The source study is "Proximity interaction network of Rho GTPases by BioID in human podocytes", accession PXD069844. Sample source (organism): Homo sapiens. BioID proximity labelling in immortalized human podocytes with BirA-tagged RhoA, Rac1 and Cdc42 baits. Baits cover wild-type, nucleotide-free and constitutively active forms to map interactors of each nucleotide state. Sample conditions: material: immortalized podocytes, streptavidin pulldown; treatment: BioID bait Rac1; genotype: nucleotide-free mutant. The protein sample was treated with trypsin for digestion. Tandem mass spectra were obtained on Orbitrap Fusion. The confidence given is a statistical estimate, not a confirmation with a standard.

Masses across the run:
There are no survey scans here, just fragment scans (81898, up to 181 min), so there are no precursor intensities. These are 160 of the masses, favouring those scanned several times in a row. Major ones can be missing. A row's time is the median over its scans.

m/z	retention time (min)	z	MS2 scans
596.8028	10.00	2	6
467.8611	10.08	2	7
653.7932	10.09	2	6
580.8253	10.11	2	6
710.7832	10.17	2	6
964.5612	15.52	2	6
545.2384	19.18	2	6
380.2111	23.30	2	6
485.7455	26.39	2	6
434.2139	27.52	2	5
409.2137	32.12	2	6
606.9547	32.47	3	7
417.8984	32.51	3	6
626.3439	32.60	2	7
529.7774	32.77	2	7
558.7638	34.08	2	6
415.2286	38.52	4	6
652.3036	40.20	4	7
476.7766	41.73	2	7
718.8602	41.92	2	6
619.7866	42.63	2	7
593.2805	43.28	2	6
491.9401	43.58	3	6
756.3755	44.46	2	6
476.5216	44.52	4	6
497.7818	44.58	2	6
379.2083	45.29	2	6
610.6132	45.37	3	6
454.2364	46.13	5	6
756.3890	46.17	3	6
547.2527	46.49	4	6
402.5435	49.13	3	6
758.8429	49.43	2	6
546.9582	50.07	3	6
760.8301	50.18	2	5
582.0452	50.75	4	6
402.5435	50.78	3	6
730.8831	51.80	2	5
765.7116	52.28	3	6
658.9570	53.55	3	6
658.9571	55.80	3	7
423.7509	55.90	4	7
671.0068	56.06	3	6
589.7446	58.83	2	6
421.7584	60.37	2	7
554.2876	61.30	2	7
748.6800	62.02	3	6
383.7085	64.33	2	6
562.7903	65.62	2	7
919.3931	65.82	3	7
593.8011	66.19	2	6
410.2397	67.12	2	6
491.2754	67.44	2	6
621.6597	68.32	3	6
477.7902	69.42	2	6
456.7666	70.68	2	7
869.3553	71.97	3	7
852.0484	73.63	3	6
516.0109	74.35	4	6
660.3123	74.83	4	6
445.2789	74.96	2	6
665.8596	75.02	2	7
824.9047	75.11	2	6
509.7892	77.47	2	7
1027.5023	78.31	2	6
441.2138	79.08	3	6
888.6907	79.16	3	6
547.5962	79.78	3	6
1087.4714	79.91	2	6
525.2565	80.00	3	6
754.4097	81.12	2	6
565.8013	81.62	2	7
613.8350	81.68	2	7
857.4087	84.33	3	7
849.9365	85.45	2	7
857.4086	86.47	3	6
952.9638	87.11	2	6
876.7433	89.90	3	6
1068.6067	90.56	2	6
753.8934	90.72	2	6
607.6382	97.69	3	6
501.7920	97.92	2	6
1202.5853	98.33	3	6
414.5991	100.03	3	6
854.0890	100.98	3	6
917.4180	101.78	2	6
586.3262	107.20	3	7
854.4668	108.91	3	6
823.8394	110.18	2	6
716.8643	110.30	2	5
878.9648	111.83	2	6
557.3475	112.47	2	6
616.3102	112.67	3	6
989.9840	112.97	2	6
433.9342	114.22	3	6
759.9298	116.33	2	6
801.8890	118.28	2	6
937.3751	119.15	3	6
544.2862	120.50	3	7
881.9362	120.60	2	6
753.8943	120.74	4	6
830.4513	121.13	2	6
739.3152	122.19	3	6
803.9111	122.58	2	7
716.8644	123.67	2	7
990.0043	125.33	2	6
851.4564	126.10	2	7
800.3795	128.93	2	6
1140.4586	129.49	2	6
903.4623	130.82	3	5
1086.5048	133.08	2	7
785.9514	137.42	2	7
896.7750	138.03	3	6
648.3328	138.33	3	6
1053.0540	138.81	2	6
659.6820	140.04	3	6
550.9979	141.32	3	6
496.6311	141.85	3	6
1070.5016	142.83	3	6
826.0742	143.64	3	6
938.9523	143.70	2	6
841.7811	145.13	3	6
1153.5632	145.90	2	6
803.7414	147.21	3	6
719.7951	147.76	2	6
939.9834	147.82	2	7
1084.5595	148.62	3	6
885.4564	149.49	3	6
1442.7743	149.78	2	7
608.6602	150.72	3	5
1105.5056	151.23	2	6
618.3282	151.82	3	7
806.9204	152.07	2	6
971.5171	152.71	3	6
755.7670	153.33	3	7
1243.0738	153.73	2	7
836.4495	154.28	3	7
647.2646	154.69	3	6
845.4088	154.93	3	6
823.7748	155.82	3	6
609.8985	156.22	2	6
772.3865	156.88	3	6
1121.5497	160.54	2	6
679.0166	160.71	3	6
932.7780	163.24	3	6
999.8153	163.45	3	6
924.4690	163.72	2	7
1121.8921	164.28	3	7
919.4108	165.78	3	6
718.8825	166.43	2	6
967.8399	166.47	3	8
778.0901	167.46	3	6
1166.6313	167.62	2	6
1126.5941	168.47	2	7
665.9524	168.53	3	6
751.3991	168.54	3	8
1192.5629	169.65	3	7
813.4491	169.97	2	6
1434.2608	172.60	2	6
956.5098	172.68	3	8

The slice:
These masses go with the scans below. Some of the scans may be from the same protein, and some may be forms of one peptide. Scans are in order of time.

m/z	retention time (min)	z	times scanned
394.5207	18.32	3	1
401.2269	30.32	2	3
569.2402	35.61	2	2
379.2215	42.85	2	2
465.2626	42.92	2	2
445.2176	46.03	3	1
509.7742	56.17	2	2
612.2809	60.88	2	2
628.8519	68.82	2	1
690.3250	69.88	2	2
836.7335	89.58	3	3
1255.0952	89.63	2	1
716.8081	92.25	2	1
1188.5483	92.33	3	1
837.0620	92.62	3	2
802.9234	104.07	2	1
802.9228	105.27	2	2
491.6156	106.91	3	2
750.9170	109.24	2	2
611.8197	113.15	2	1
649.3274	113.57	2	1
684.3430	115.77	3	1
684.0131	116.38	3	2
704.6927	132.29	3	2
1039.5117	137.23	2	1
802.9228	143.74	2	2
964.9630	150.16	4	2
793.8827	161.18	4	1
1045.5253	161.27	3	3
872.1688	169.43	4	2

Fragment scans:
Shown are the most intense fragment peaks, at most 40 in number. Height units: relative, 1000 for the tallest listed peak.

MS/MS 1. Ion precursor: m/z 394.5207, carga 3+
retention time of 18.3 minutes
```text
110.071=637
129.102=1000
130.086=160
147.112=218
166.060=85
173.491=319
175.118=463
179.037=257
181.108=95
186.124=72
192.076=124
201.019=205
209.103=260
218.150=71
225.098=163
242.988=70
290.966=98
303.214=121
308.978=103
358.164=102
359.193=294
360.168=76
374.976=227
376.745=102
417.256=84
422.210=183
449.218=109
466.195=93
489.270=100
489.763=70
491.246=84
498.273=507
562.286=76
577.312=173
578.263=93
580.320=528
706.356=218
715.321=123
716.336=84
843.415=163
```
First choice: NSHHEC[+58.0055]IRK, very high
Protein: Ankycorbin (RAI14, Q9P0K7)
Explained peaks: 129.102 y(1)-H2O | 110.071 imm(H) | 147.112 y(1) | 706.356 y(5) | 422.210 y(6)(2+) | 577.312 y(4) | 843.415 y(6) | 130.086 y(1)-NH3 | 303.214 y(2)

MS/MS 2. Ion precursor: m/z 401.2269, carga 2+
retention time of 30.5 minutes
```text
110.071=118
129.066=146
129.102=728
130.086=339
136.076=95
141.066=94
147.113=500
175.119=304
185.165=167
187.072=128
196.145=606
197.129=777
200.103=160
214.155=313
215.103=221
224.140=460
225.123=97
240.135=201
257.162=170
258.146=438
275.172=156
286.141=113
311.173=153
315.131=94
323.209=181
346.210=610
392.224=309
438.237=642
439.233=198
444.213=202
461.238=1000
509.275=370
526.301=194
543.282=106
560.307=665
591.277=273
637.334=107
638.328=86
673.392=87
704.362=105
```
First choice: QLVDAQK, very high
Protein: Ankycorbin (RAI14, Q9P0K7)
Explained peaks: 461.238 y(4) | 129.102 y(1)-H2O | 560.307 y(5) | 438.237 b(4)-H2O | 346.210 y(3) | 147.113 y(1) | 224.140 b(2)-H2O | 258.146 y(2)-NH3 | 509.275 b(5)-H2O | 130.086 y(1)-NH3 | 214.155 a(2) | 392.224 precursor-H2O(2+) | 215.103 int(VD) | 444.213 y(4)-NH3 | 323.209 b(3)-H2O | 257.162 y(2)-H2O | 200.103 int(AQ) | 275.172 y(2) | 187.072 int(DA) | 286.141 int(VDA) | 637.334 b(6)-H2O | 543.282 y(5)-NH3 | 225.123 b(2)-NH3 | 315.131 int(DAQ) | 673.392 y(6)

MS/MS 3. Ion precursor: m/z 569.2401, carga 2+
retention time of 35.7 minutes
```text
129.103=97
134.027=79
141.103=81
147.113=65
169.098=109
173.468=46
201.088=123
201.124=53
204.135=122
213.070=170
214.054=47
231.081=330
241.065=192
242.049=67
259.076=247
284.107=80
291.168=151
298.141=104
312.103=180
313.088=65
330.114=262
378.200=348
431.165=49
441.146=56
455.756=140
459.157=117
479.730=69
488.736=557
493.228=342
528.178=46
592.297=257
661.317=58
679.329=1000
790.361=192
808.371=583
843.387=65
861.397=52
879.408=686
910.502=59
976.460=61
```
First choice: C[+58.0055]PAESVDSSGK, very high
Protein: Ankycorbin (RAI14, Q9P0K7)
Explained peaks: 679.329 y(7) | 879.408 y(9) | 808.371 y(8) | 488.736 y(10)(2+) | 378.200 y(4) | 493.228 y(5) | 231.081 a(2) | 330.114 b(3) | 592.297 y(6) | 259.076 b(2) | 790.361 y(8)-H2O | 241.065 b(2)-H2O | 312.103 b(3)-H2O | 291.168 y(3) | 201.088 int(AE) | 204.135 y(2) | 459.157 b(4) | 169.098 int(PA) | 298.141 int(PAE) | 129.103 y(1)-H2O | 141.103 int(PA-CO) | 134.027 a(1) | 479.730 y(10)-H2O(2+) | 147.113 y(1) | 976.460 y(10) | 661.317 y(7)-H2O | 441.146 b(4)-H2O | 861.397 y(9)-H2O | 431.165 a(4) | 528.178 b(5)-H2O

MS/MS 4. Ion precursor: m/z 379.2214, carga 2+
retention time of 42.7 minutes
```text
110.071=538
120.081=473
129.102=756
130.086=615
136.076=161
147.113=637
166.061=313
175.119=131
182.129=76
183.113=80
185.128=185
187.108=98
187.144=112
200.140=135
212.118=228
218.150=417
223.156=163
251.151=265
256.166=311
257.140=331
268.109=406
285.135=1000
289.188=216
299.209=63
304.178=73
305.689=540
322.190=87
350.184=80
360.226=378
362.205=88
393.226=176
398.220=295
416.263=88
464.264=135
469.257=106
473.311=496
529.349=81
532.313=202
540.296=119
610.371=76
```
First choice: FHLAAAK, very high
Protein: Ankycorbin (RAI14, Q9P0K7)
Explained peaks: 285.135 b(2) | 129.102 y(1)-H2O | 147.113 y(1) | 130.086 y(1)-NH3 | 305.689 y(6)(2+) | 110.071 imm(H) | 473.311 y(5) | 120.081 imm(F) | 218.150 y(2) | 360.226 y(4) | 257.140 a(2) | 256.166 int(LAA) | 398.220 b(3) | 251.151 int(HL) | 289.188 y(3) | 185.128 int(LA) | 393.226 int(HLAA) | 223.156 int(HL-CO) | 200.140 y(2)-H2O | 540.296 b(5) | 469.257 b(4) | 322.190 int(HLA) | 610.371 y(6)

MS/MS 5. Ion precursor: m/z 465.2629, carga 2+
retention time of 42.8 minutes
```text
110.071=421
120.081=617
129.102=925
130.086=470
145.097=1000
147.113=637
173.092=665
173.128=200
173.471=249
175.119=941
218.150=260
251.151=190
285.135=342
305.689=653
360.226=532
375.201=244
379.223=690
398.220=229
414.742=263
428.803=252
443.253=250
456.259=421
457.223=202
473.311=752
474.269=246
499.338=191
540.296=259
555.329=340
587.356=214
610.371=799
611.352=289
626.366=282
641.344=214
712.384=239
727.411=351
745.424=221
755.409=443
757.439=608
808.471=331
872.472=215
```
Against scan 4, the neutral mass is about 172.08 Da heavier. The peaks in common include that scan's y(1), y(2), y(4), y(5), y(6) and y(6)(2+). Shifted by that mass: that scan's b(2) to 457.223 (b(4) here), b(4) to 641.344 (b(6) here), b(5) to 712.384 (b(7) here).
First choice: TAFHLAAAK, very high
Protein: Ankycorbin (RAI14, Q9P0K7)
Explained peaks: 145.097 a(2) | 129.102 y(1)-H2O | 610.371 y(6) | 473.311 y(5) | 379.223 y(7)(2+) | 173.092 b(2) | 305.689 y(6)(2+) | 147.113 y(1) | 120.081 imm(F) | 757.439 y(7) | 360.226 y(4) | 130.086 y(1)-NH3 | 456.259 precursor-H2O(2+) | 110.071 imm(H) | 285.135 int(FH) | 414.742 y(8)(2+) | 218.150 y(2) | 712.384 b(7) | 398.220 int(FHL) | 641.344 b(6) | 457.223 b(4) | 251.151 int(HL)

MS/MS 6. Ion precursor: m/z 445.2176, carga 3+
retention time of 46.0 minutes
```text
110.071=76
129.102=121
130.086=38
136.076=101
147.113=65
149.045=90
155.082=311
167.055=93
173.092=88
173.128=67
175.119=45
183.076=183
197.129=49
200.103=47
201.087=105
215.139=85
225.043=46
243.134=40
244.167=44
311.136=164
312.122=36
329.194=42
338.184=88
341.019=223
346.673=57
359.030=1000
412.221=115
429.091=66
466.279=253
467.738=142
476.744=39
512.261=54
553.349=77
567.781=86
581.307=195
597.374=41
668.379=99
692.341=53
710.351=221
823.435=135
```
First choice: none found

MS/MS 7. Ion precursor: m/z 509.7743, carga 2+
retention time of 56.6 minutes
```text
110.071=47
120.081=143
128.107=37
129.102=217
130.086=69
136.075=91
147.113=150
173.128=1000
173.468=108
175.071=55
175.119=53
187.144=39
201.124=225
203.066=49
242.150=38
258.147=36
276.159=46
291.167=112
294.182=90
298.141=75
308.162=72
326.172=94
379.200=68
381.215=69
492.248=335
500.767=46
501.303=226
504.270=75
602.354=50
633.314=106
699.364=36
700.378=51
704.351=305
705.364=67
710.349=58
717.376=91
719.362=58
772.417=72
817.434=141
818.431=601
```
First choice: SITS[+27.9949]TPLSGK, high
Protein: Ankycorbin (RAI14, Q9P0K7)
Explained peaks: 173.128 a(2) | 818.431 y(8) | 501.303 y(5) | 201.124 b(2) | 129.102 y(1)-H2O | 147.113 y(1) | 291.167 y(3) | 717.376 y(7) | 130.086 y(1)-NH3 | 602.354 y(6) | 500.767 precursor-H2O(2+) | 242.150 y(5)-H2O(2+) | 258.147 int(LSG) | 699.364 y(7)-H2O

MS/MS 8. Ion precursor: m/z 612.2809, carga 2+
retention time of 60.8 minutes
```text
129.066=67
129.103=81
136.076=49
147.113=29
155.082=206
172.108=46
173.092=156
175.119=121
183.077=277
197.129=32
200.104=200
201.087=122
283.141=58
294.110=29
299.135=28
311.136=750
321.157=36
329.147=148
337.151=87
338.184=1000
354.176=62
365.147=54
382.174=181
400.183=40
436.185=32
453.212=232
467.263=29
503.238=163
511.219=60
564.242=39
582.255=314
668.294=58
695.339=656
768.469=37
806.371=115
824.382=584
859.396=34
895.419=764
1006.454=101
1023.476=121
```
First choice: EAQAELEDYR, very high
Protein: Ankycorbin (RAI14, Q9P0K7)
Explained peaks: 338.184 y(2) | 895.419 y(7) | 311.136 b(3)-H2O | 695.339 y(5) | 824.382 y(6) | 582.255 y(4) | 183.077 b(2)-H2O | 453.212 y(3) | 200.104 int(AQ) | 382.174 b(4)-H2O | 503.238 y(8)-H2O(2+) | 173.092 a(2) | 329.147 b(3) | 201.087 b(2) | 175.119 y(1) | 1023.476 y(8) | 806.371 y(6)-H2O | 1006.454 y(8)-NH3 | 511.219 b(5)-H2O | 136.076 imm(Y) | 172.108 int(AQ-CO) | 400.183 b(4) | 564.242 y(4)-H2O | 321.157 y(2)-NH3 | 436.185 y(3)-NH3

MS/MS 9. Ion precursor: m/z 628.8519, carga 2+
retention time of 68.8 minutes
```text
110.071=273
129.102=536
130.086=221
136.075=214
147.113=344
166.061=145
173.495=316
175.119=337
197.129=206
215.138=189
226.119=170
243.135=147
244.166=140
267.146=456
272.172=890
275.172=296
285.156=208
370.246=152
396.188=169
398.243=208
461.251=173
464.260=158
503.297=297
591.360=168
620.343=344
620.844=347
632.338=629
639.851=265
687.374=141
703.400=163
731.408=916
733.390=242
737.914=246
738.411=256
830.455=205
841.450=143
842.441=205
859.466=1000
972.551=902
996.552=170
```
First choice: K[+27.9949]QLQVELQSR, very low; alternatively [+27.9949]-KQLQVELQSR, very low
The site of the modification is ambiguous.
Protein: Ankycorbin (RAI14, Q9P0K7), if the peptide is right
Explained peaks (top candidate): 859.466 y(7) | 731.408 y(6) | 972.551 y(8) | 632.338 y(5) | 129.102 a(1) | 267.146 b(2)-H2O | 620.844 precursor-NH3(2+)+i | 620.343 precursor-NH3(2+) | 175.119 y(1) | 503.297 y(4) | 398.243 b(3) | 285.156 b(2) | 842.441 y(7)-NH3 | 215.138 int(EL-CO) | 370.246 a(3) | 243.135 int(EL) | 841.450 y(7)-H2O

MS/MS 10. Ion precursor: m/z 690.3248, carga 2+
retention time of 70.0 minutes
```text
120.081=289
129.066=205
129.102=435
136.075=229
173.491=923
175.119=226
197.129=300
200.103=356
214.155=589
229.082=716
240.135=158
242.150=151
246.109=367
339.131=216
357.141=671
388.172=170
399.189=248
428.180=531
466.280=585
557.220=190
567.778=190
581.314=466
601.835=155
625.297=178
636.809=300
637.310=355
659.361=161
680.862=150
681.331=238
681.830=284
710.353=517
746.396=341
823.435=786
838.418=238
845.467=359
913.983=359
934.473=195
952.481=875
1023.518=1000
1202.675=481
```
First choice: [+27.9949]-EAQAELEDYRK, high
Protein: Ankycorbin (RAI14, Q9P0K7)
Explained peaks: 1023.518 y(8) | 952.481 y(7) | 823.435 y(6) | 229.082 b(2) | 357.141 b(3) | 466.280 y(3) | 428.180 b(4) | 710.353 y(5) | 581.314 y(4) | 129.102 y(1)-H2O | 200.103 int(AQ) | 681.830 precursor-H2O(2+)+i | 681.331 precursor-H2O(2+) | 136.075 imm(Y) | 339.131 b(3)-H2O | 934.473 y(7)-H2O | 557.220 b(5) | 567.778 y(9)-NH3(2+)

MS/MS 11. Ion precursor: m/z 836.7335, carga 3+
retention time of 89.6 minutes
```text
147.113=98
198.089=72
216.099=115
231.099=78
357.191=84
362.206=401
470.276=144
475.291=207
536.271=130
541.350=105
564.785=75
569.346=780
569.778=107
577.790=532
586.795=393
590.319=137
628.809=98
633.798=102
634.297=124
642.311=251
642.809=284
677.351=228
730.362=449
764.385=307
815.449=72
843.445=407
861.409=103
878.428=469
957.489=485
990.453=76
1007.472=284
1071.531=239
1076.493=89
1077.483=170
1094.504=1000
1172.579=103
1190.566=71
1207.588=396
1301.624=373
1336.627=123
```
First choice: RAELVC[+58.0055]LNNTEISENSSDLSQK, very high
Protein: Ankycorbin (RAI14, Q9P0K7)
Explained peaks: 1094.504 y(10) | 569.346 b(5) | 577.790 b(10)-H2O(2+) | 957.489 b(8) | 878.428 y(8) | 730.362 b(6) | 843.445 b(7) | 362.206 y(3) | 1207.588 y(11) | 586.795 b(10)(2+) | 1301.624 b(11) | 764.385 y(7) | 642.809 b(11)-NH3(2+) | 1007.472 y(9) | 642.311 b(11)-H2O(2+) | 1071.531 b(9) | 677.351 y(6) | 475.291 y(4) | 1077.483 y(10)-NH3 | 470.276 b(4) | 590.319 y(5) | 536.271 b(9)(2+) | 1336.627 y(12) | 216.099 int(NT) | 541.350 a(5) | 1172.579 b(10) | 861.409 y(8)-NH3 | 147.113 y(1) | 1076.493 y(10)-H2O | 357.191 b(3) | 231.099 int(TE) | 990.453 y(9)-NH3 | 198.089 int(NT-H2O) | 815.449 a(7) | 1190.566 y(11)-NH3

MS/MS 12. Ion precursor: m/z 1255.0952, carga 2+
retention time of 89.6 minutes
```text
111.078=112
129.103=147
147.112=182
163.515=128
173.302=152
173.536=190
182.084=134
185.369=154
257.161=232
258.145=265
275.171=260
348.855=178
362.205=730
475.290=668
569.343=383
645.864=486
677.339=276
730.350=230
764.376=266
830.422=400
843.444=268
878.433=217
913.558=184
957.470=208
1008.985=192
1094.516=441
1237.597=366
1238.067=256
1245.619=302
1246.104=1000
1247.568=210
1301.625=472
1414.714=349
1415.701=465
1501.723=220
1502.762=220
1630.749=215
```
First choice: RAELVC[+58.0055]LNNTEISENSSDLSQK picked at isotope +1, very high
Protein: Ankycorbin (RAI14, Q9P0K7)
Explained peaks: 1246.104 precursor-NH3(2+) | 362.205 y(3) | 475.290 y(4) | 1301.625 b(11) | 1094.516 y(10) | 569.343 b(5) | 1414.714 b(12) | 677.339 y(6) | 843.444 b(7) | 764.376 y(7) | 258.145 y(2)-NH3 | 275.171 y(2) | 257.161 y(2)-H2O | 730.350 b(6) | 1501.723 b(13) | 878.433 y(8) | 1630.749 b(14) | 957.470 b(8) | 147.112 y(1) | 129.103 y(1)-H2O

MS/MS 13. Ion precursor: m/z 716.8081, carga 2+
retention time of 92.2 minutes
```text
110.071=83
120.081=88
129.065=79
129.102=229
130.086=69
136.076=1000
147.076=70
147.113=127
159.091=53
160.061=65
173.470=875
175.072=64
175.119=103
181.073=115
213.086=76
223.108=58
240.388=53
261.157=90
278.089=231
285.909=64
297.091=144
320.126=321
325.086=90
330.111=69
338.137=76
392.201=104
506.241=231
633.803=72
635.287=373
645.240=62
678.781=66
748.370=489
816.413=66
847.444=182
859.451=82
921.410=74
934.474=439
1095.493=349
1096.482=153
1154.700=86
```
First choice: SSYC[+58.0055]SVIENMNK, very high
Protein: Ankycorbin (RAI14, Q9P0K7)
Explained peaks: 136.076 imm(Y) | 748.370 y(6) | 934.474 y(8) | 635.287 y(5) | 1095.493 y(9) | 320.126 b(3)-H2O | 506.241 y(4) | 129.102 y(1)-H2O | 847.444 y(7) | 297.091 int(YC[+58.0055]-CO) | 147.113 y(1) | 392.201 y(3) | 261.157 y(2) | 325.086 int(YC[+58.0055]) | 338.137 b(3) | 147.076 a(2) | 130.086 y(1)-NH3 | 175.072 b(2)

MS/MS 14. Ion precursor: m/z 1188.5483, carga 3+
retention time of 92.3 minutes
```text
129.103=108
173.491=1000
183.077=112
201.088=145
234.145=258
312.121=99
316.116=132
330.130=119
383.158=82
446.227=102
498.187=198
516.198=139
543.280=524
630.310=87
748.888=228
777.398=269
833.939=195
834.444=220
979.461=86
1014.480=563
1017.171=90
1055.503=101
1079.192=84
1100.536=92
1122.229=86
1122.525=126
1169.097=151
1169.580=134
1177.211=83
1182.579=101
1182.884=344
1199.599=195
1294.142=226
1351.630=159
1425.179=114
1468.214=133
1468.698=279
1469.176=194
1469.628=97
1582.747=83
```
First choice: EAEADLSFDSYHSTQTDLGPSLGKPGETSPPDSK, high
Protein: Ankycorbin (RAI14, Q9P0K7)
Explained peaks: 1014.480 y(10) | 543.280 y(5) | 1182.884 precursor-NH3(3+) | 777.398 y(16)(2+) | 234.145 y(2) | 748.888 y(15)(2+) | 834.444 y(17)(2+)+i | 498.187 b(5)-H2O | 833.939 y(17)(2+) | 1199.599 y(12) | 201.088 b(2) | 516.198 b(5) | 316.116 int(EAD) | 330.130 b(3) | 183.077 b(2)-H2O | 129.103 y(1)-H2O | 446.227 y(4) | 1182.579 y(12)-NH3 | 312.121 b(3)-H2O | 630.310 y(6) | 383.158 b(4)-H2O

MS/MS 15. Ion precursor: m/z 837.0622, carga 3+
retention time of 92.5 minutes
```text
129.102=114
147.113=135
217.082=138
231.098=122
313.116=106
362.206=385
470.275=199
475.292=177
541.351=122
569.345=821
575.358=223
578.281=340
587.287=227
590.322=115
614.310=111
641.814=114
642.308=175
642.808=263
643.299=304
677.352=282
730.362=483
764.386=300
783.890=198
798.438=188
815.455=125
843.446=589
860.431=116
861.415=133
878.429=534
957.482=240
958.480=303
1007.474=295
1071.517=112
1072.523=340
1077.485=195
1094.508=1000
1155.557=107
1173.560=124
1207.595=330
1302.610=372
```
Against scan 11, the neutral mass is about 0.99 Da heavier. The peaks in common include scan 11's y(4), y(5), y(6), y(7), y(8), y(9), y(10) and y(11). Moved by the same mass, divided by the ion's charge: scan 11's b(8) to 958.480, b(9) to 1072.523, b(10) to 1173.560, b(10)(2+) to 587.287, b(11) to 1302.610.
First choice: RAELVC[+58.0055]LN[+0.9840]NTEISENSSDLSQK, low; alternatively RAELVC[+58.0055]LNN[+0.9840]TEISENSSDLSQK, low
The site of the modification is ambiguous.
Protein: Ankycorbin (RAI14, Q9P0K7)
Explained peaks (top candidate): 1094.508 y(10) | 569.345 b(5) | 843.446 b(7) | 878.429 y(8) | 730.362 b(6) | 362.206 y(3) | 1302.610 b(11) | 578.281 b(10)-H2O(2+) | 1072.523 b(9) | 1207.595 y(11) | 643.299 b(11)-NH3(2+) | 958.480 b(8) | 764.386 y(7) | 1007.474 y(9) | 677.352 y(6) | 642.808 b(11)-H2O(2+) | 587.287 b(10)(2+) | 470.275 b(4) | 1077.485 y(10)-NH3 | 475.292 y(4) | 217.082 int(SE) | 147.113 y(1) | 815.455 a(7) | 1173.560 b(10) | 541.351 a(5) | 231.098 int(TE) | 590.322 y(5) | 129.102 y(1)-H2O | 1155.557 b(10)-H2O

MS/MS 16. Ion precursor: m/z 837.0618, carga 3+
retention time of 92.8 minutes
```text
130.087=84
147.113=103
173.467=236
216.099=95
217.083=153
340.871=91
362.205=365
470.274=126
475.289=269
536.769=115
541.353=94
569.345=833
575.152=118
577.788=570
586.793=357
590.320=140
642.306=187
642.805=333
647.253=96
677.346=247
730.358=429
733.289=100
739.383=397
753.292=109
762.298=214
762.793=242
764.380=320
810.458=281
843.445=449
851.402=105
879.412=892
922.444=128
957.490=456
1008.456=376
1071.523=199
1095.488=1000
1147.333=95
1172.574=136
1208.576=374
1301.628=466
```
Against scan 11, the neutral mass is about 0.98 Da heavier. The peaks in common include scan 11's b(10)(2+), b(11), y(1), y(3), y(4), y(5), y(6) and y(7). Moved by the same mass: that scan's y(8) to 879.412, y(9) to 1008.456, y(10) to 1095.488, y(11) to 1208.576.
First choice: RAELVC[+58.0055]LNNTEISEN[+0.9840]SSDLSQK, very high
Protein: Ankycorbin (RAI14, Q9P0K7)
Explained peaks: 1095.488 y(10) | 879.412 y(8) | 569.345 b(5) | 577.788 b(10)-H2O(2+) | 1301.628 b(11) | 957.490 b(8) | 843.445 b(7) | 730.358 b(6) | 1008.456 y(9) | 1208.576 y(11) | 362.205 y(3) | 586.793 b(10)(2+) | 642.805 b(11)-NH3(2+) | 764.380 y(7) | 475.289 y(4) | 677.346 y(6) | 1071.523 b(9) | 642.306 b(11)-H2O(2+) | 217.083 int(SE) | 590.320 y(5) | 1172.574 b(10) | 470.274 b(4) | 147.113 y(1) | 216.099 int(NT) | 130.087 y(1)-NH3

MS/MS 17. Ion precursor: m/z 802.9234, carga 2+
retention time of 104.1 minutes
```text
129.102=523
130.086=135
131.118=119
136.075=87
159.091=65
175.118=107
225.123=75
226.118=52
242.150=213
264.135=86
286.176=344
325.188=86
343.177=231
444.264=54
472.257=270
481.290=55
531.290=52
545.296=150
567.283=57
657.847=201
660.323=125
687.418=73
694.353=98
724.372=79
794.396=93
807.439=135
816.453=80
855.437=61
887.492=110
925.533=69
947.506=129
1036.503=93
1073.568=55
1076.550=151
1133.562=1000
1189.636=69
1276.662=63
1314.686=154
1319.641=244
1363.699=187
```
First choice: LQSSLESEVSVLAS[+27.9949]K, very low; alternatively LQSSLESEVS[+27.9949]VLASK, very low; alternatively LQSSLES[+27.9949]EVSVLASK, very low
The site of the modification is ambiguous.
Protein: Ankycorbin (RAI14, Q9P0K7), if the peptide is right
Explained peaks (top candidate): 129.102 y(1)-H2O | 242.150 b(2) | 1363.699 y(13) | 1076.550 y(10) | 130.086 y(1)-NH3 | 947.506 y(9) | 225.123 b(2)-NH3 | 1189.636 y(11) | 1276.662 y(12)

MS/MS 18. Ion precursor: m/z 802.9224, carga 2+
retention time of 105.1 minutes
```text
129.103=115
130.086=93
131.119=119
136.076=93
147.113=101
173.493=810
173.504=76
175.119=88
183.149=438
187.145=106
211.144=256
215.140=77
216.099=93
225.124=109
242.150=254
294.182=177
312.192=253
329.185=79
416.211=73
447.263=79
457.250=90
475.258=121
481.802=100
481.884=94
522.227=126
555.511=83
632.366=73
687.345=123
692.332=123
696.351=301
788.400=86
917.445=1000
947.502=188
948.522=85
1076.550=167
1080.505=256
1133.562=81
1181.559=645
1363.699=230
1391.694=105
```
First choice: LQSSLESEVSVLAS[+27.9949]K, low; alternatively LQSSLESEVS[+27.9949]VLASK, low
The site of the modification is ambiguous.
Protein: Ankycorbin (RAI14, Q9P0K7)
Explained peaks (top candidate): 242.150 b(2) | 1363.699 y(13) | 947.502 y(9) | 1076.550 y(10) | 129.103 y(1)-H2O | 225.124 b(2)-NH3 | 147.113 y(1) | 130.086 y(1)-NH3 | 329.185 b(3) | 416.211 b(4) | 632.366 y(6)

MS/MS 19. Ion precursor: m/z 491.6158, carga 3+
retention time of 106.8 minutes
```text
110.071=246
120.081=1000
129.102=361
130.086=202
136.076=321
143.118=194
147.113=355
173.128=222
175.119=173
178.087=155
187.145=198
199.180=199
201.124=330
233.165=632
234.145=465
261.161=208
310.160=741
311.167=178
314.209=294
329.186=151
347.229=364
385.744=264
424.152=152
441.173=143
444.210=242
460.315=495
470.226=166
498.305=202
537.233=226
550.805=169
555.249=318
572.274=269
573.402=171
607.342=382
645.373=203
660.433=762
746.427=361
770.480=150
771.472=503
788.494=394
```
First choice: LSENAGIQSLLLSK, very high
Protein: Ankycorbin (RAI14, Q9P0K7)
Explained peaks: 660.433 y(6) | 771.472 y(7)-NH3 | 460.315 y(4) | 234.145 y(2) | 788.494 y(7) | 347.229 y(3) | 129.102 y(1)-H2O | 147.113 y(1) | 201.124 b(2) | 555.249 b(6)-NH3 | 314.209 int(SLL) | 572.274 b(6) | 385.744 y(7)-H2O(2+) | 444.210 b(4) | 173.128 a(2) | 130.086 y(1)-NH3 | 573.402 y(5) | 329.186 int(IQS) | 770.480 y(7)-H2O

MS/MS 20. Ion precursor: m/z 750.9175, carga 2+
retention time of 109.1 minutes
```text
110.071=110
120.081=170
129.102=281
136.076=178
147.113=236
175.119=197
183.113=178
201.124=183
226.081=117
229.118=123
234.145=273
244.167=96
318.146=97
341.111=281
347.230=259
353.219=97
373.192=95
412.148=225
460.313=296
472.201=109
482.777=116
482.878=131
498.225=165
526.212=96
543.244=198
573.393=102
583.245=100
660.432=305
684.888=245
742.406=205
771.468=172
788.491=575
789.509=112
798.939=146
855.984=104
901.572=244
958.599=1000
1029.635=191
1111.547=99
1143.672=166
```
First choice: [+27.9949]-LSENAGIQSLLLSK, low; alternatively LS[+27.9949]ENAGIQSLLLSK, very low
The site of the modification is ambiguous.
Protein: Ankycorbin (RAI14, Q9P0K7), if the peptide is right
Explained peaks (top candidate): 958.599 y(9) | 788.491 y(7) | 660.432 y(6) | 460.313 y(4) | 129.102 y(1)-H2O | 234.145 y(2) | 347.230 y(3) | 901.572 y(8) | 147.113 y(1) | 742.406 precursor-NH3(2+) | 543.244 b(5) | 1029.635 y(10) | 201.124 a(2) | 771.468 y(7)-NH3 | 1143.672 y(11) | 229.118 b(2) | 472.201 b(4) | 573.393 y(5) | 583.245 b(6)-NH3 | 526.212 b(5)-NH3

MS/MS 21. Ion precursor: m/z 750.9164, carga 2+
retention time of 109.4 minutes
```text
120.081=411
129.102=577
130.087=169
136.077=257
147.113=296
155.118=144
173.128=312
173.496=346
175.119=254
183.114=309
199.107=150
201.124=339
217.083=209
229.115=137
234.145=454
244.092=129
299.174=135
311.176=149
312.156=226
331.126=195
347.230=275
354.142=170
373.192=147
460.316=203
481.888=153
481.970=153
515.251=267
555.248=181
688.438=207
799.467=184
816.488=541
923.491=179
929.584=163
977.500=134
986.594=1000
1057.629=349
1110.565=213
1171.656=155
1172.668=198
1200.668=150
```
Relative to scan 19, this peptide measures about 27.99 Da heavier. The peaks in common include scan 19's b(2), y(1), y(2), y(3) and y(4). Shifted by that mass: scan 19's y(6) to 688.438, y(7) to 816.488.
First choice: LSENAGIQS[+27.9949]LLLSK, high
Protein: Ankycorbin (RAI14, Q9P0K7)
Explained peaks: 986.594 y(9) | 129.102 y(1)-H2O | 816.488 y(7) | 234.145 y(2) | 1057.629 y(10) | 201.124 b(2) | 173.128 a(2) | 183.114 b(2)-H2O | 147.113 y(1) | 347.230 y(3) | 515.251 b(5) | 312.156 b(3)-H2O | 217.083 int(SE) | 688.438 y(6) | 460.316 y(4) | 1172.668 y(11)+i | 331.126 int(SEN) | 799.467 y(7)-NH3 | 555.248 b(6)-NH3 | 130.087 y(1)-NH3 | 929.584 y(8) | 1171.656 y(11) | 299.174 int(GIQ) | 244.092 int(EN)

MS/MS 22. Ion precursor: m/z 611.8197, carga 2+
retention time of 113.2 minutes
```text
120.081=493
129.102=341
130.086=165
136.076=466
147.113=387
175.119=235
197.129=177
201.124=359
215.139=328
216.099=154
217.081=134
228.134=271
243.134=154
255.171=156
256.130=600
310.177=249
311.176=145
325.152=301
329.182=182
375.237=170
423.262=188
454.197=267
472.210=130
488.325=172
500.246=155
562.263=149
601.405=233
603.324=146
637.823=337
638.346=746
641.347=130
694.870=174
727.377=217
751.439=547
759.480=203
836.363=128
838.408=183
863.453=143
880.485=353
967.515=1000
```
First choice: [+27.9949]-QVSELSQLYK, high
Protein: Ankycorbin (RAI14, Q9P0K7)
Explained peaks: 967.515 y(8) | 638.346 y(5) | 256.130 b(2) | 751.439 y(6) | 136.076 imm(Y) | 147.113 y(1) | 201.124 int(LS) | 880.485 y(7) | 129.102 y(1)-H2O | 215.139 int(EL-CO) | 325.152 b(3)-H2O | 228.134 a(2) | 454.197 b(4)-H2O | 310.177 y(2) | 423.262 y(3) | 329.182 int(LSQ) | 130.086 y(1)-NH3 | 216.099 int(SQ) | 243.134 int(EL) | 863.453 y(7)-NH3 | 217.081 int(SE) | 472.210 b(4)

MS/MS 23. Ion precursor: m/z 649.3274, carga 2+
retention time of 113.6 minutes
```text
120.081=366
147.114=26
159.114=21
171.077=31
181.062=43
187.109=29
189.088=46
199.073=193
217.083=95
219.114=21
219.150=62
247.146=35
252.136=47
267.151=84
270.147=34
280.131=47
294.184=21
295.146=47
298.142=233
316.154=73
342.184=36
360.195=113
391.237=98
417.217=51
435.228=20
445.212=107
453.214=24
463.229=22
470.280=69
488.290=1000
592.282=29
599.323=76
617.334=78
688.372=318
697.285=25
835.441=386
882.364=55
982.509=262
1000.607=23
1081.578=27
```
First choice: ESVFFAEPPFK, very high
Protein: Ankycorbin (RAI14, Q9P0K7)
Explained peaks: 488.290 y(4) | 835.441 y(7) | 120.081 imm(F) | 688.372 y(6) | 982.509 y(8) | 298.142 b(3)-H2O | 199.073 b(2)-H2O | 445.212 b(4)-H2O | 391.237 y(3) | 217.083 b(2) | 267.151 int(FF-CO) | 617.334 y(5) | 599.323 y(5)-H2O | 316.154 b(3) | 470.280 y(4)-H2O | 219.150 int(VF-CO) | 295.146 int(FF) | 189.088 a(2) | 342.184 int(PPF) | 247.146 int(VF) | 592.282 b(5)-H2O | 187.109 int(SV) | 1081.578 y(9) | 147.114 y(1) | 219.114 int(FA) | 159.114 int(SV-CO) | 294.184 y(2)

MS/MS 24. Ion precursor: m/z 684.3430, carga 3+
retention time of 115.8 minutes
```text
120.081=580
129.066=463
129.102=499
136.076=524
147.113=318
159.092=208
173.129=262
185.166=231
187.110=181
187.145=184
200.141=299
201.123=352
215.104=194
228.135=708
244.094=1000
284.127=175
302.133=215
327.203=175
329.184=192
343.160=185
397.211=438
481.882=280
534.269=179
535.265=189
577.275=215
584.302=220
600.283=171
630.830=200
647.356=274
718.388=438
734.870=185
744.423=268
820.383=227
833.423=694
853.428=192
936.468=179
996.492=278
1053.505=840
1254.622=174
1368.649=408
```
First choice: GADLNLVDSLGYN[+0.9840]ALHYSK, very high
Protein: Ankycorbin (RAI14, Q9P0K7)
Explained peaks: 244.094 b(3) | 1053.505 y(9) | 228.135 int(LN) | 833.423 y(7) | 136.076 imm(Y) | 129.102 y(1)-H2O | 129.066 b(2) | 718.388 y(6) | 397.211 y(3) | 1368.649 y(12) | 201.123 int(SL) | 147.113 y(1) | 200.141 int(LN-CO) | 996.492 y(8) | 647.356 y(5) | 173.129 int(SL-CO) | 584.302 b(6) | 302.133 int(VDS) | 215.104 int(VD) | 343.160 int(DLN) | 187.110 int(VD-CO) | 534.269 y(4) | 327.203 int(NLV) | 284.127 int(VDS-H2O)

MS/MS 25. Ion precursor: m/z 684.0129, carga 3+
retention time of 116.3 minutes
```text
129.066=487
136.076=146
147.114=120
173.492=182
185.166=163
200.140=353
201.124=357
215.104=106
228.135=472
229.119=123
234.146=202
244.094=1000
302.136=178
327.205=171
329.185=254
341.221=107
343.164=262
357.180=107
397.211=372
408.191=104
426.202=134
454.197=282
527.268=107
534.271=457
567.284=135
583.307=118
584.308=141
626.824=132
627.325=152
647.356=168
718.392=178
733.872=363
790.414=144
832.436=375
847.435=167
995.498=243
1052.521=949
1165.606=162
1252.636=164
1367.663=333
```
Relative to scan 24, this peptide measures about 0.99 Da lighter. The peaks in common include scan 24's b(2), b(3), b(6), y(1), y(3), y(4), y(5) and y(6). Moved by the same mass: scan 24's y(7) to 832.436, y(8) to 995.498, y(9) to 1052.521, y(12) to 1367.663.
First choice: GADLNLVDSLGYNALHYSK, very high
Protein: Ankycorbin (RAI14, Q9P0K7)
Explained peaks: 244.094 b(3) | 1052.521 y(9) | 129.066 b(2) | 228.135 int(LN) | 534.271 y(4) | 832.436 y(7) | 397.211 y(3) | 733.872 y(13)(2+) | 201.124 int(SL) | 200.140 int(LN-CO) | 1367.663 y(12) | 454.197 b(5)-NH3 | 343.164 int(DLN) | 329.185 a(4) | 995.498 y(8) | 234.146 y(2) | 718.392 y(6) | 302.136 int(VDS) | 327.205 int(NLV) | 647.356 y(5) | 847.435 y(15)(2+) | 1252.636 y(11) | 1165.606 y(10) | 627.325 y(11)(2+)+i | 136.076 imm(Y) | 790.414 y(14)(2+) | 584.308 b(6) | 567.284 b(6)-NH3 | 626.824 y(11)(2+) | 229.119 int(DL) | 147.114 y(1) | 583.307 y(10)(2+) | 357.180 b(4) | 341.221 int(LNL) | 215.104 int(VD)

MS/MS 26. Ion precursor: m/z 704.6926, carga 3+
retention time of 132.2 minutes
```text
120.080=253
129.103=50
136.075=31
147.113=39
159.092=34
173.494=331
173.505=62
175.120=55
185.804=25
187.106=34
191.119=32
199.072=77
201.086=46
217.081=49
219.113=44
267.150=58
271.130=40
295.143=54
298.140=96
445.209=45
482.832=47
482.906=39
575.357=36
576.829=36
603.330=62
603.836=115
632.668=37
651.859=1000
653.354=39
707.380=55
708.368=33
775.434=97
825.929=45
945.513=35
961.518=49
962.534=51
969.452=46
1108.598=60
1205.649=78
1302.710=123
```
First choice: ESVFFAEPPFK[+58.0055]AEISSIR, low
Protein: Ankycorbin (RAI14, Q9P0K7), if the peptide is right
Explained peaks: 651.859 y(11)(2+) | 120.080 imm(F) | 1302.710 y(11) | 775.434 y(7) | 298.140 b(3)-H2O | 1205.649 y(10) | 199.072 b(2)-H2O | 603.330 y(10)(2+) | 1108.598 y(9) | 267.150 int(FF-CO) | 175.120 y(1) | 707.380 y(12)-H2O(2+) | 295.143 int(FF) | 217.081 b(2) | 961.518 y(8) | 201.086 int(AE) | 445.209 b(4)-H2O | 219.113 int(FA) | 632.668 y(16)(3+) | 575.357 y(5) | 187.106 int(SV) | 191.119 int(FA-CO)

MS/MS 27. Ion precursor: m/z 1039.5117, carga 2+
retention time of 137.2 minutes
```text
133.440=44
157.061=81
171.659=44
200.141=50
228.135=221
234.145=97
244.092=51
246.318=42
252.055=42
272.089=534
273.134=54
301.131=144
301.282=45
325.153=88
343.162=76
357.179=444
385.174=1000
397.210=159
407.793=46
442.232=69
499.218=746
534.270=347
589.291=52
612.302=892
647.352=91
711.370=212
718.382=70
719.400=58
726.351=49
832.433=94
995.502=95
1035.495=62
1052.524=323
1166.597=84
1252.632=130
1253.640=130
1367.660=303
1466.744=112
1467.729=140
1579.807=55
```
Against scan 25, this peptide measures about 27.99 Da heavier. Recurring here: scan 25's y(4), y(5), y(6), y(7), y(8), y(9), y(11) and y(12). Shifted by that mass: scan 25's b(2) to 157.061, b(3) to 272.089, b(4) to 385.174, b(6) to 612.302.
First choice: [+27.9949]-GADLNLVDSLGYNALHYSK, high
Protein: Ankycorbin (RAI14, Q9P0K7)
Explained peaks: 385.174 b(4) | 612.302 b(6) | 499.218 b(5) | 272.089 b(3) | 357.179 a(4) | 534.270 y(4) | 1052.524 y(9) | 1367.660 y(12) | 228.135 int(LN) | 711.370 b(7) | 397.210 y(3) | 301.131 int(HY) | 1252.632 y(11) | 1253.640 y(11)+i | 1466.744 y(13) | 234.145 y(2) | 995.502 y(8) | 832.433 y(7) | 647.352 y(5) | 157.061 b(2) | 343.162 int(DLN) | 718.382 y(6) | 442.232 int(NLVD) | 1035.495 y(9)-NH3 | 1579.807 y(14) | 273.134 int(HY-CO) | 244.092 a(3) | 200.141 int(LN-CO)

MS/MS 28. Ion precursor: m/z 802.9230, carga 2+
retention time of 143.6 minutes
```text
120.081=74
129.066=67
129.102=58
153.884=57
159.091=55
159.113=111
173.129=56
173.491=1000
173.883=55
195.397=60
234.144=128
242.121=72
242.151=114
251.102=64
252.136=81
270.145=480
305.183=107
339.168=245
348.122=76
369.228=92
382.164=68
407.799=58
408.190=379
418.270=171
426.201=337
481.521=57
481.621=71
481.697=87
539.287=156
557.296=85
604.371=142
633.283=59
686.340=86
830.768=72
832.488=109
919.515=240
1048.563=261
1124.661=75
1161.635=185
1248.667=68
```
First choice: [+27.9949]-LQSSLESEVSVLASK, high
Protein: Ankycorbin (RAI14, Q9P0K7)
Explained peaks: 270.145 b(2) | 426.201 b(4)-H2O | 1048.563 y(10) | 339.168 b(3)-H2O | 919.515 y(9) | 1161.635 y(11) | 418.270 y(4) | 539.287 b(5)-H2O | 604.371 y(6) | 234.144 y(2) | 242.151 a(2) | 832.488 y(8) | 305.183 y(3) | 686.340 b(6) | 557.296 b(5) | 252.136 b(2)-H2O | 1248.667 y(12) | 129.102 y(1)-H2O

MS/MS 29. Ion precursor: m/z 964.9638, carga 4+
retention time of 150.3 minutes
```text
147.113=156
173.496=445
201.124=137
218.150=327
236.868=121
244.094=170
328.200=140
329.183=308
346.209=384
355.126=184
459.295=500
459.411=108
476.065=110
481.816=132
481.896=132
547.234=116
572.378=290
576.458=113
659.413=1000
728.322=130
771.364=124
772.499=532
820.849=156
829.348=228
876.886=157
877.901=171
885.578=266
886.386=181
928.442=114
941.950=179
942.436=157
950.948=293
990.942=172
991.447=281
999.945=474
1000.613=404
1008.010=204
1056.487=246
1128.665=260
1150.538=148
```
First choice: ENKDRLS[+79.9663]DSTTGADSLLDISSEADQQDLLSLLQAK, very low; alternatively ENKDRLSDS[+79.9663]TTGADSLLDISSEADQQDLLSLLQAK, very low; alternatively ENKDRLSDSTTGADS[+79.9663]LLDISSEADQQDLLSLLQAK, very low; alternatively ENKDRLSDST[+79.9663]TGADSLLDISSEADQQDLLSLLQAK, very low
The site of the modification is ambiguous.
Protein: Ankycorbin (RAI14, Q9P0K7), if the peptide is right
Explained peaks (top candidate): 659.413 y(6) | 772.499 y(7) | 459.295 y(4) | 999.945 b(18)(2+) | 1000.613 y(9) | 346.209 y(3) | 218.150 y(2) | 329.183 y(3)-NH3 | 950.948 b(18)-H3PO4(2+) | 572.378 y(5) | 991.447 b(27)(3+) | 885.578 y(8) | 1128.665 y(10) | 1056.487 b(19)(2+) | 829.348 b(15)(2+) | 990.942 b(18)-H2O(2+) | 244.094 b(2) | 876.886 b(16)-H2O(2+) | 942.436 b(17)(2+) | 147.113 y(1) | 328.200 y(3)-H2O | 201.124 y(2)-NH3 | 728.322 b(13)(2+)

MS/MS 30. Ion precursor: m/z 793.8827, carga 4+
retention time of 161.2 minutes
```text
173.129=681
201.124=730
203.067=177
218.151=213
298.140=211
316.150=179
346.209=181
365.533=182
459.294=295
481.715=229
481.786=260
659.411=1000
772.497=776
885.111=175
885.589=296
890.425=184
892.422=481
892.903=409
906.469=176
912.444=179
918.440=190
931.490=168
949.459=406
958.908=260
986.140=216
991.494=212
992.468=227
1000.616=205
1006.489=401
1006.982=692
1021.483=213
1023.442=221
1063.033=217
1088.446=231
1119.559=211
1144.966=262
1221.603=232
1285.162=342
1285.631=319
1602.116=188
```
First choice: LSDSTTGADSLLDISSEADQQDLLSLLQAK, carrying a calcium ion in place of two protons (+37.947 Da) at an undetermined site, low
Protein: Ankycorbin (RAI14, Q9P0K7), if the peptide is right
Explained peaks: 659.411 y(6) | 772.497 y(7) | 201.124 b(2) | 1006.982 y(18)(2+)+i | 173.129 a(2) | 892.422 y(16)(2+) | 1006.489 y(18)(2+) | 885.589 y(8) | 459.294 y(4) | 1063.033 y(19)(2+) | 218.151 y(2) | 298.140 b(3)-H2O | 1119.559 y(20)(2+) | 1000.616 y(9) | 346.209 y(3) | 316.150 b(3) | 203.067 int(SD)

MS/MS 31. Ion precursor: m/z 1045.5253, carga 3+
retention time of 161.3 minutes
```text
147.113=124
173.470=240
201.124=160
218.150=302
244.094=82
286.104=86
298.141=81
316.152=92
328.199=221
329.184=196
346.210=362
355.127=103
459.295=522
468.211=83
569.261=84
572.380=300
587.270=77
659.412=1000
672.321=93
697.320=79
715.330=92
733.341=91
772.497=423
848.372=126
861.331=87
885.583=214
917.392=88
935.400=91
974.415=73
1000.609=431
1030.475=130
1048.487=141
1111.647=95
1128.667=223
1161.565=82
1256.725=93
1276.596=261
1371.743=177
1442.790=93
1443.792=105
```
First choice: LSDSTTGADSLLDISSEADQQDLLSLLQAK, very high
Protein: Ankycorbin (RAI14, Q9P0K7)
Explained peaks: 659.412 y(6) | 459.295 y(4) | 1000.609 y(9) | 772.497 y(7) | 346.210 y(3) | 218.150 y(2) | 572.380 y(5) | 1276.596 b(13) | 1128.667 y(10) | 328.199 y(3)-H2O | 885.583 y(8) | 329.184 y(3)-NH3 | 1371.743 y(12) | 201.124 b(2) | 1048.487 b(11) | 1030.475 b(11)-H2O | 848.372 b(9) | 147.113 y(1) | 1443.792 y(13)+i | 1111.647 y(10)-NH3 | 1442.790 y(13) | 1256.725 y(11) | 316.152 b(3) | 715.330 b(8)-H2O | 935.400 b(10) | 733.341 b(8) | 917.392 b(10)-H2O | 1161.565 b(12) | 244.094 int(DQ) | 298.141 b(3)-H2O | 587.270 b(6)-H2O

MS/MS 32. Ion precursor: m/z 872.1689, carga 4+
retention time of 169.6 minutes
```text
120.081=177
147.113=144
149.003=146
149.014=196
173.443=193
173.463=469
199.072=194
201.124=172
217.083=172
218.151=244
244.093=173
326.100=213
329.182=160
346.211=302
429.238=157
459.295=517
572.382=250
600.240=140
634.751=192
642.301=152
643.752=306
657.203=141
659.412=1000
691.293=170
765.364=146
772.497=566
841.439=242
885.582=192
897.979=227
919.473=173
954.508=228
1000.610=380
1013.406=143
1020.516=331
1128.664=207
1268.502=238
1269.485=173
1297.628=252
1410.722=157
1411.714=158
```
First choice: DRLSDS[+79.9663]TTGADSLLDISSEADQQDLLSLLQAK, very low; alternatively DRLS[+79.9663]DSTTGADSLLDISSEADQQDLLSLLQAK, very low; alternatively DRLSDST[+79.9663]TGADSLLDISSEADQQDLLSLLQAK, very low; alternatively DRLSDSTT[+79.9663]GADSLLDISSEADQQDLLSLLQAK, very low
The site of the modification is ambiguous.
Protein: Ankycorbin (RAI14, Q9P0K7), if the peptide is right
Explained peaks (top candidate): 659.412 y(6) | 772.497 y(7) | 459.295 y(4) | 1000.610 y(9) | 643.752 b(12)(2+) | 346.211 y(3) | 572.382 y(5) | 218.151 y(2) | 1128.664 y(10) | 199.072 int(SE-H2O) | 885.582 y(8) | 634.751 b(12)-H2O(2+) | 244.093 int(DQ) | 217.083 int(SE) | 201.124 y(2)-NH3 | 691.293 b(13)-H2O(2+) | 329.182 y(3)-NH3 | 429.238 int(DSLL) | 765.364 b(15)-H3PO4(2+) | 147.113 y(1) | 1013.406 b(9) | 600.240 b(11)(2+)

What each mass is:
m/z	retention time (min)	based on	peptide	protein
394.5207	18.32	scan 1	NSHHEC[+58.0055]IRK	RAI14
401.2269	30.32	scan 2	QLVDAQK	RAI14
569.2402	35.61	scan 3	C[+58.0055]PAESVDSSGK	RAI14
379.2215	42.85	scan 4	FHLAAAK	RAI14
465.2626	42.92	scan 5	TAFHLAAAK	RAI14
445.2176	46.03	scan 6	no label	-
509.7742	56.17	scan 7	SITS[+27.9949]TPLSGK	RAI14
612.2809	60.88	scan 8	EAQAELEDYR	RAI14
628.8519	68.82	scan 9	K[+27.9949]QLQVELQSR (only a guess)	RAI14, if the peptide is right
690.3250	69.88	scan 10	[+27.9949]-EAQAELEDYRK	RAI14
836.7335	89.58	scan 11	RAELVC[+58.0055]LNNTEISENSSDLSQK	RAI14
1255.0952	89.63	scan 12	RAELVC[+58.0055]LNNTEISENSSDLSQK picked at isotope +1	RAI14
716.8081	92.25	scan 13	SSYC[+58.0055]SVIENMNK	RAI14
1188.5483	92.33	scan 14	EAEADLSFDSYHSTQTDLGPSLGKPGETSPPDSK	RAI14
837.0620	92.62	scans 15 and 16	RAELVC[+58.0055]LNNTEISEN[+0.9840]SSDLSQK	RAI14
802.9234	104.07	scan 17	LQSSLESEVSVLAS[+27.9949]K (only a guess)	RAI14, if the peptide is right
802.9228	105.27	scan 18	LQSSLESEVSVLAS[+27.9949]K (site uncertain)	RAI14
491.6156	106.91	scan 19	LSENAGIQSLLLSK	RAI14
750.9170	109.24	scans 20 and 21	LSENAGIQS[+27.9949]LLLSK	RAI14
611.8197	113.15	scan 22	[+27.9949]-QVSELSQLYK	RAI14
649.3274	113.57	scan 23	ESVFFAEPPFK	RAI14
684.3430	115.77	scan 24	GADLNLVDSLGYN[+0.9840]ALHYSK	RAI14
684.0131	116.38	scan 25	GADLNLVDSLGYNALHYSK	RAI14
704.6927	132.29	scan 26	ESVFFAEPPFK[+58.0055]AEISSIR (only a guess)	RAI14, if the peptide is right
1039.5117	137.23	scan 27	[+27.9949]-GADLNLVDSLGYNALHYSK	RAI14
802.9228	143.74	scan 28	[+27.9949]-LQSSLESEVSVLASK	RAI14
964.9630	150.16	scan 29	ENKDRLS[+79.9663]DSTTGADSLLDISSEADQQDLLSLLQAK (only a guess)	RAI14, if the peptide is right
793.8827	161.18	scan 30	LSDSTTGADSLLDISSEADQQDLLSLLQAK and a calcium ion in place of two protons (+37.947 Da), position not fixed by the fragments (only a guess)	RAI14, if the peptide is right
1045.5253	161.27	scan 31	LSDSTTGADSLLDISSEADQQDLLSLLQAK	RAI14
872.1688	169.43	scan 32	DRLSDS[+79.9663]TTGADSLLDISSEADQQDLLSLLQAK (only a guess)	RAI14, if the peptide is right

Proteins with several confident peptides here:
- Scans 1, 2, 3, 4, 5, 7, 8, 10, 11, 12, 13, 14, 15, 16, 18, 19, 21, 22, 23, 24, 25, 27, 28 and 31: 17 peptides of Ankycorbin (RAI14, Q9P0K7). These scans cover residues 55-63, 96-104, 110-120, 208-240, 293-313, 326-355, 377-410, 463-484, 581-592, 644-664, 718-724 and 792-806 of its 980 residues. Scans 9, 17, 20, 26, 29, 30 and 32 may belong here too.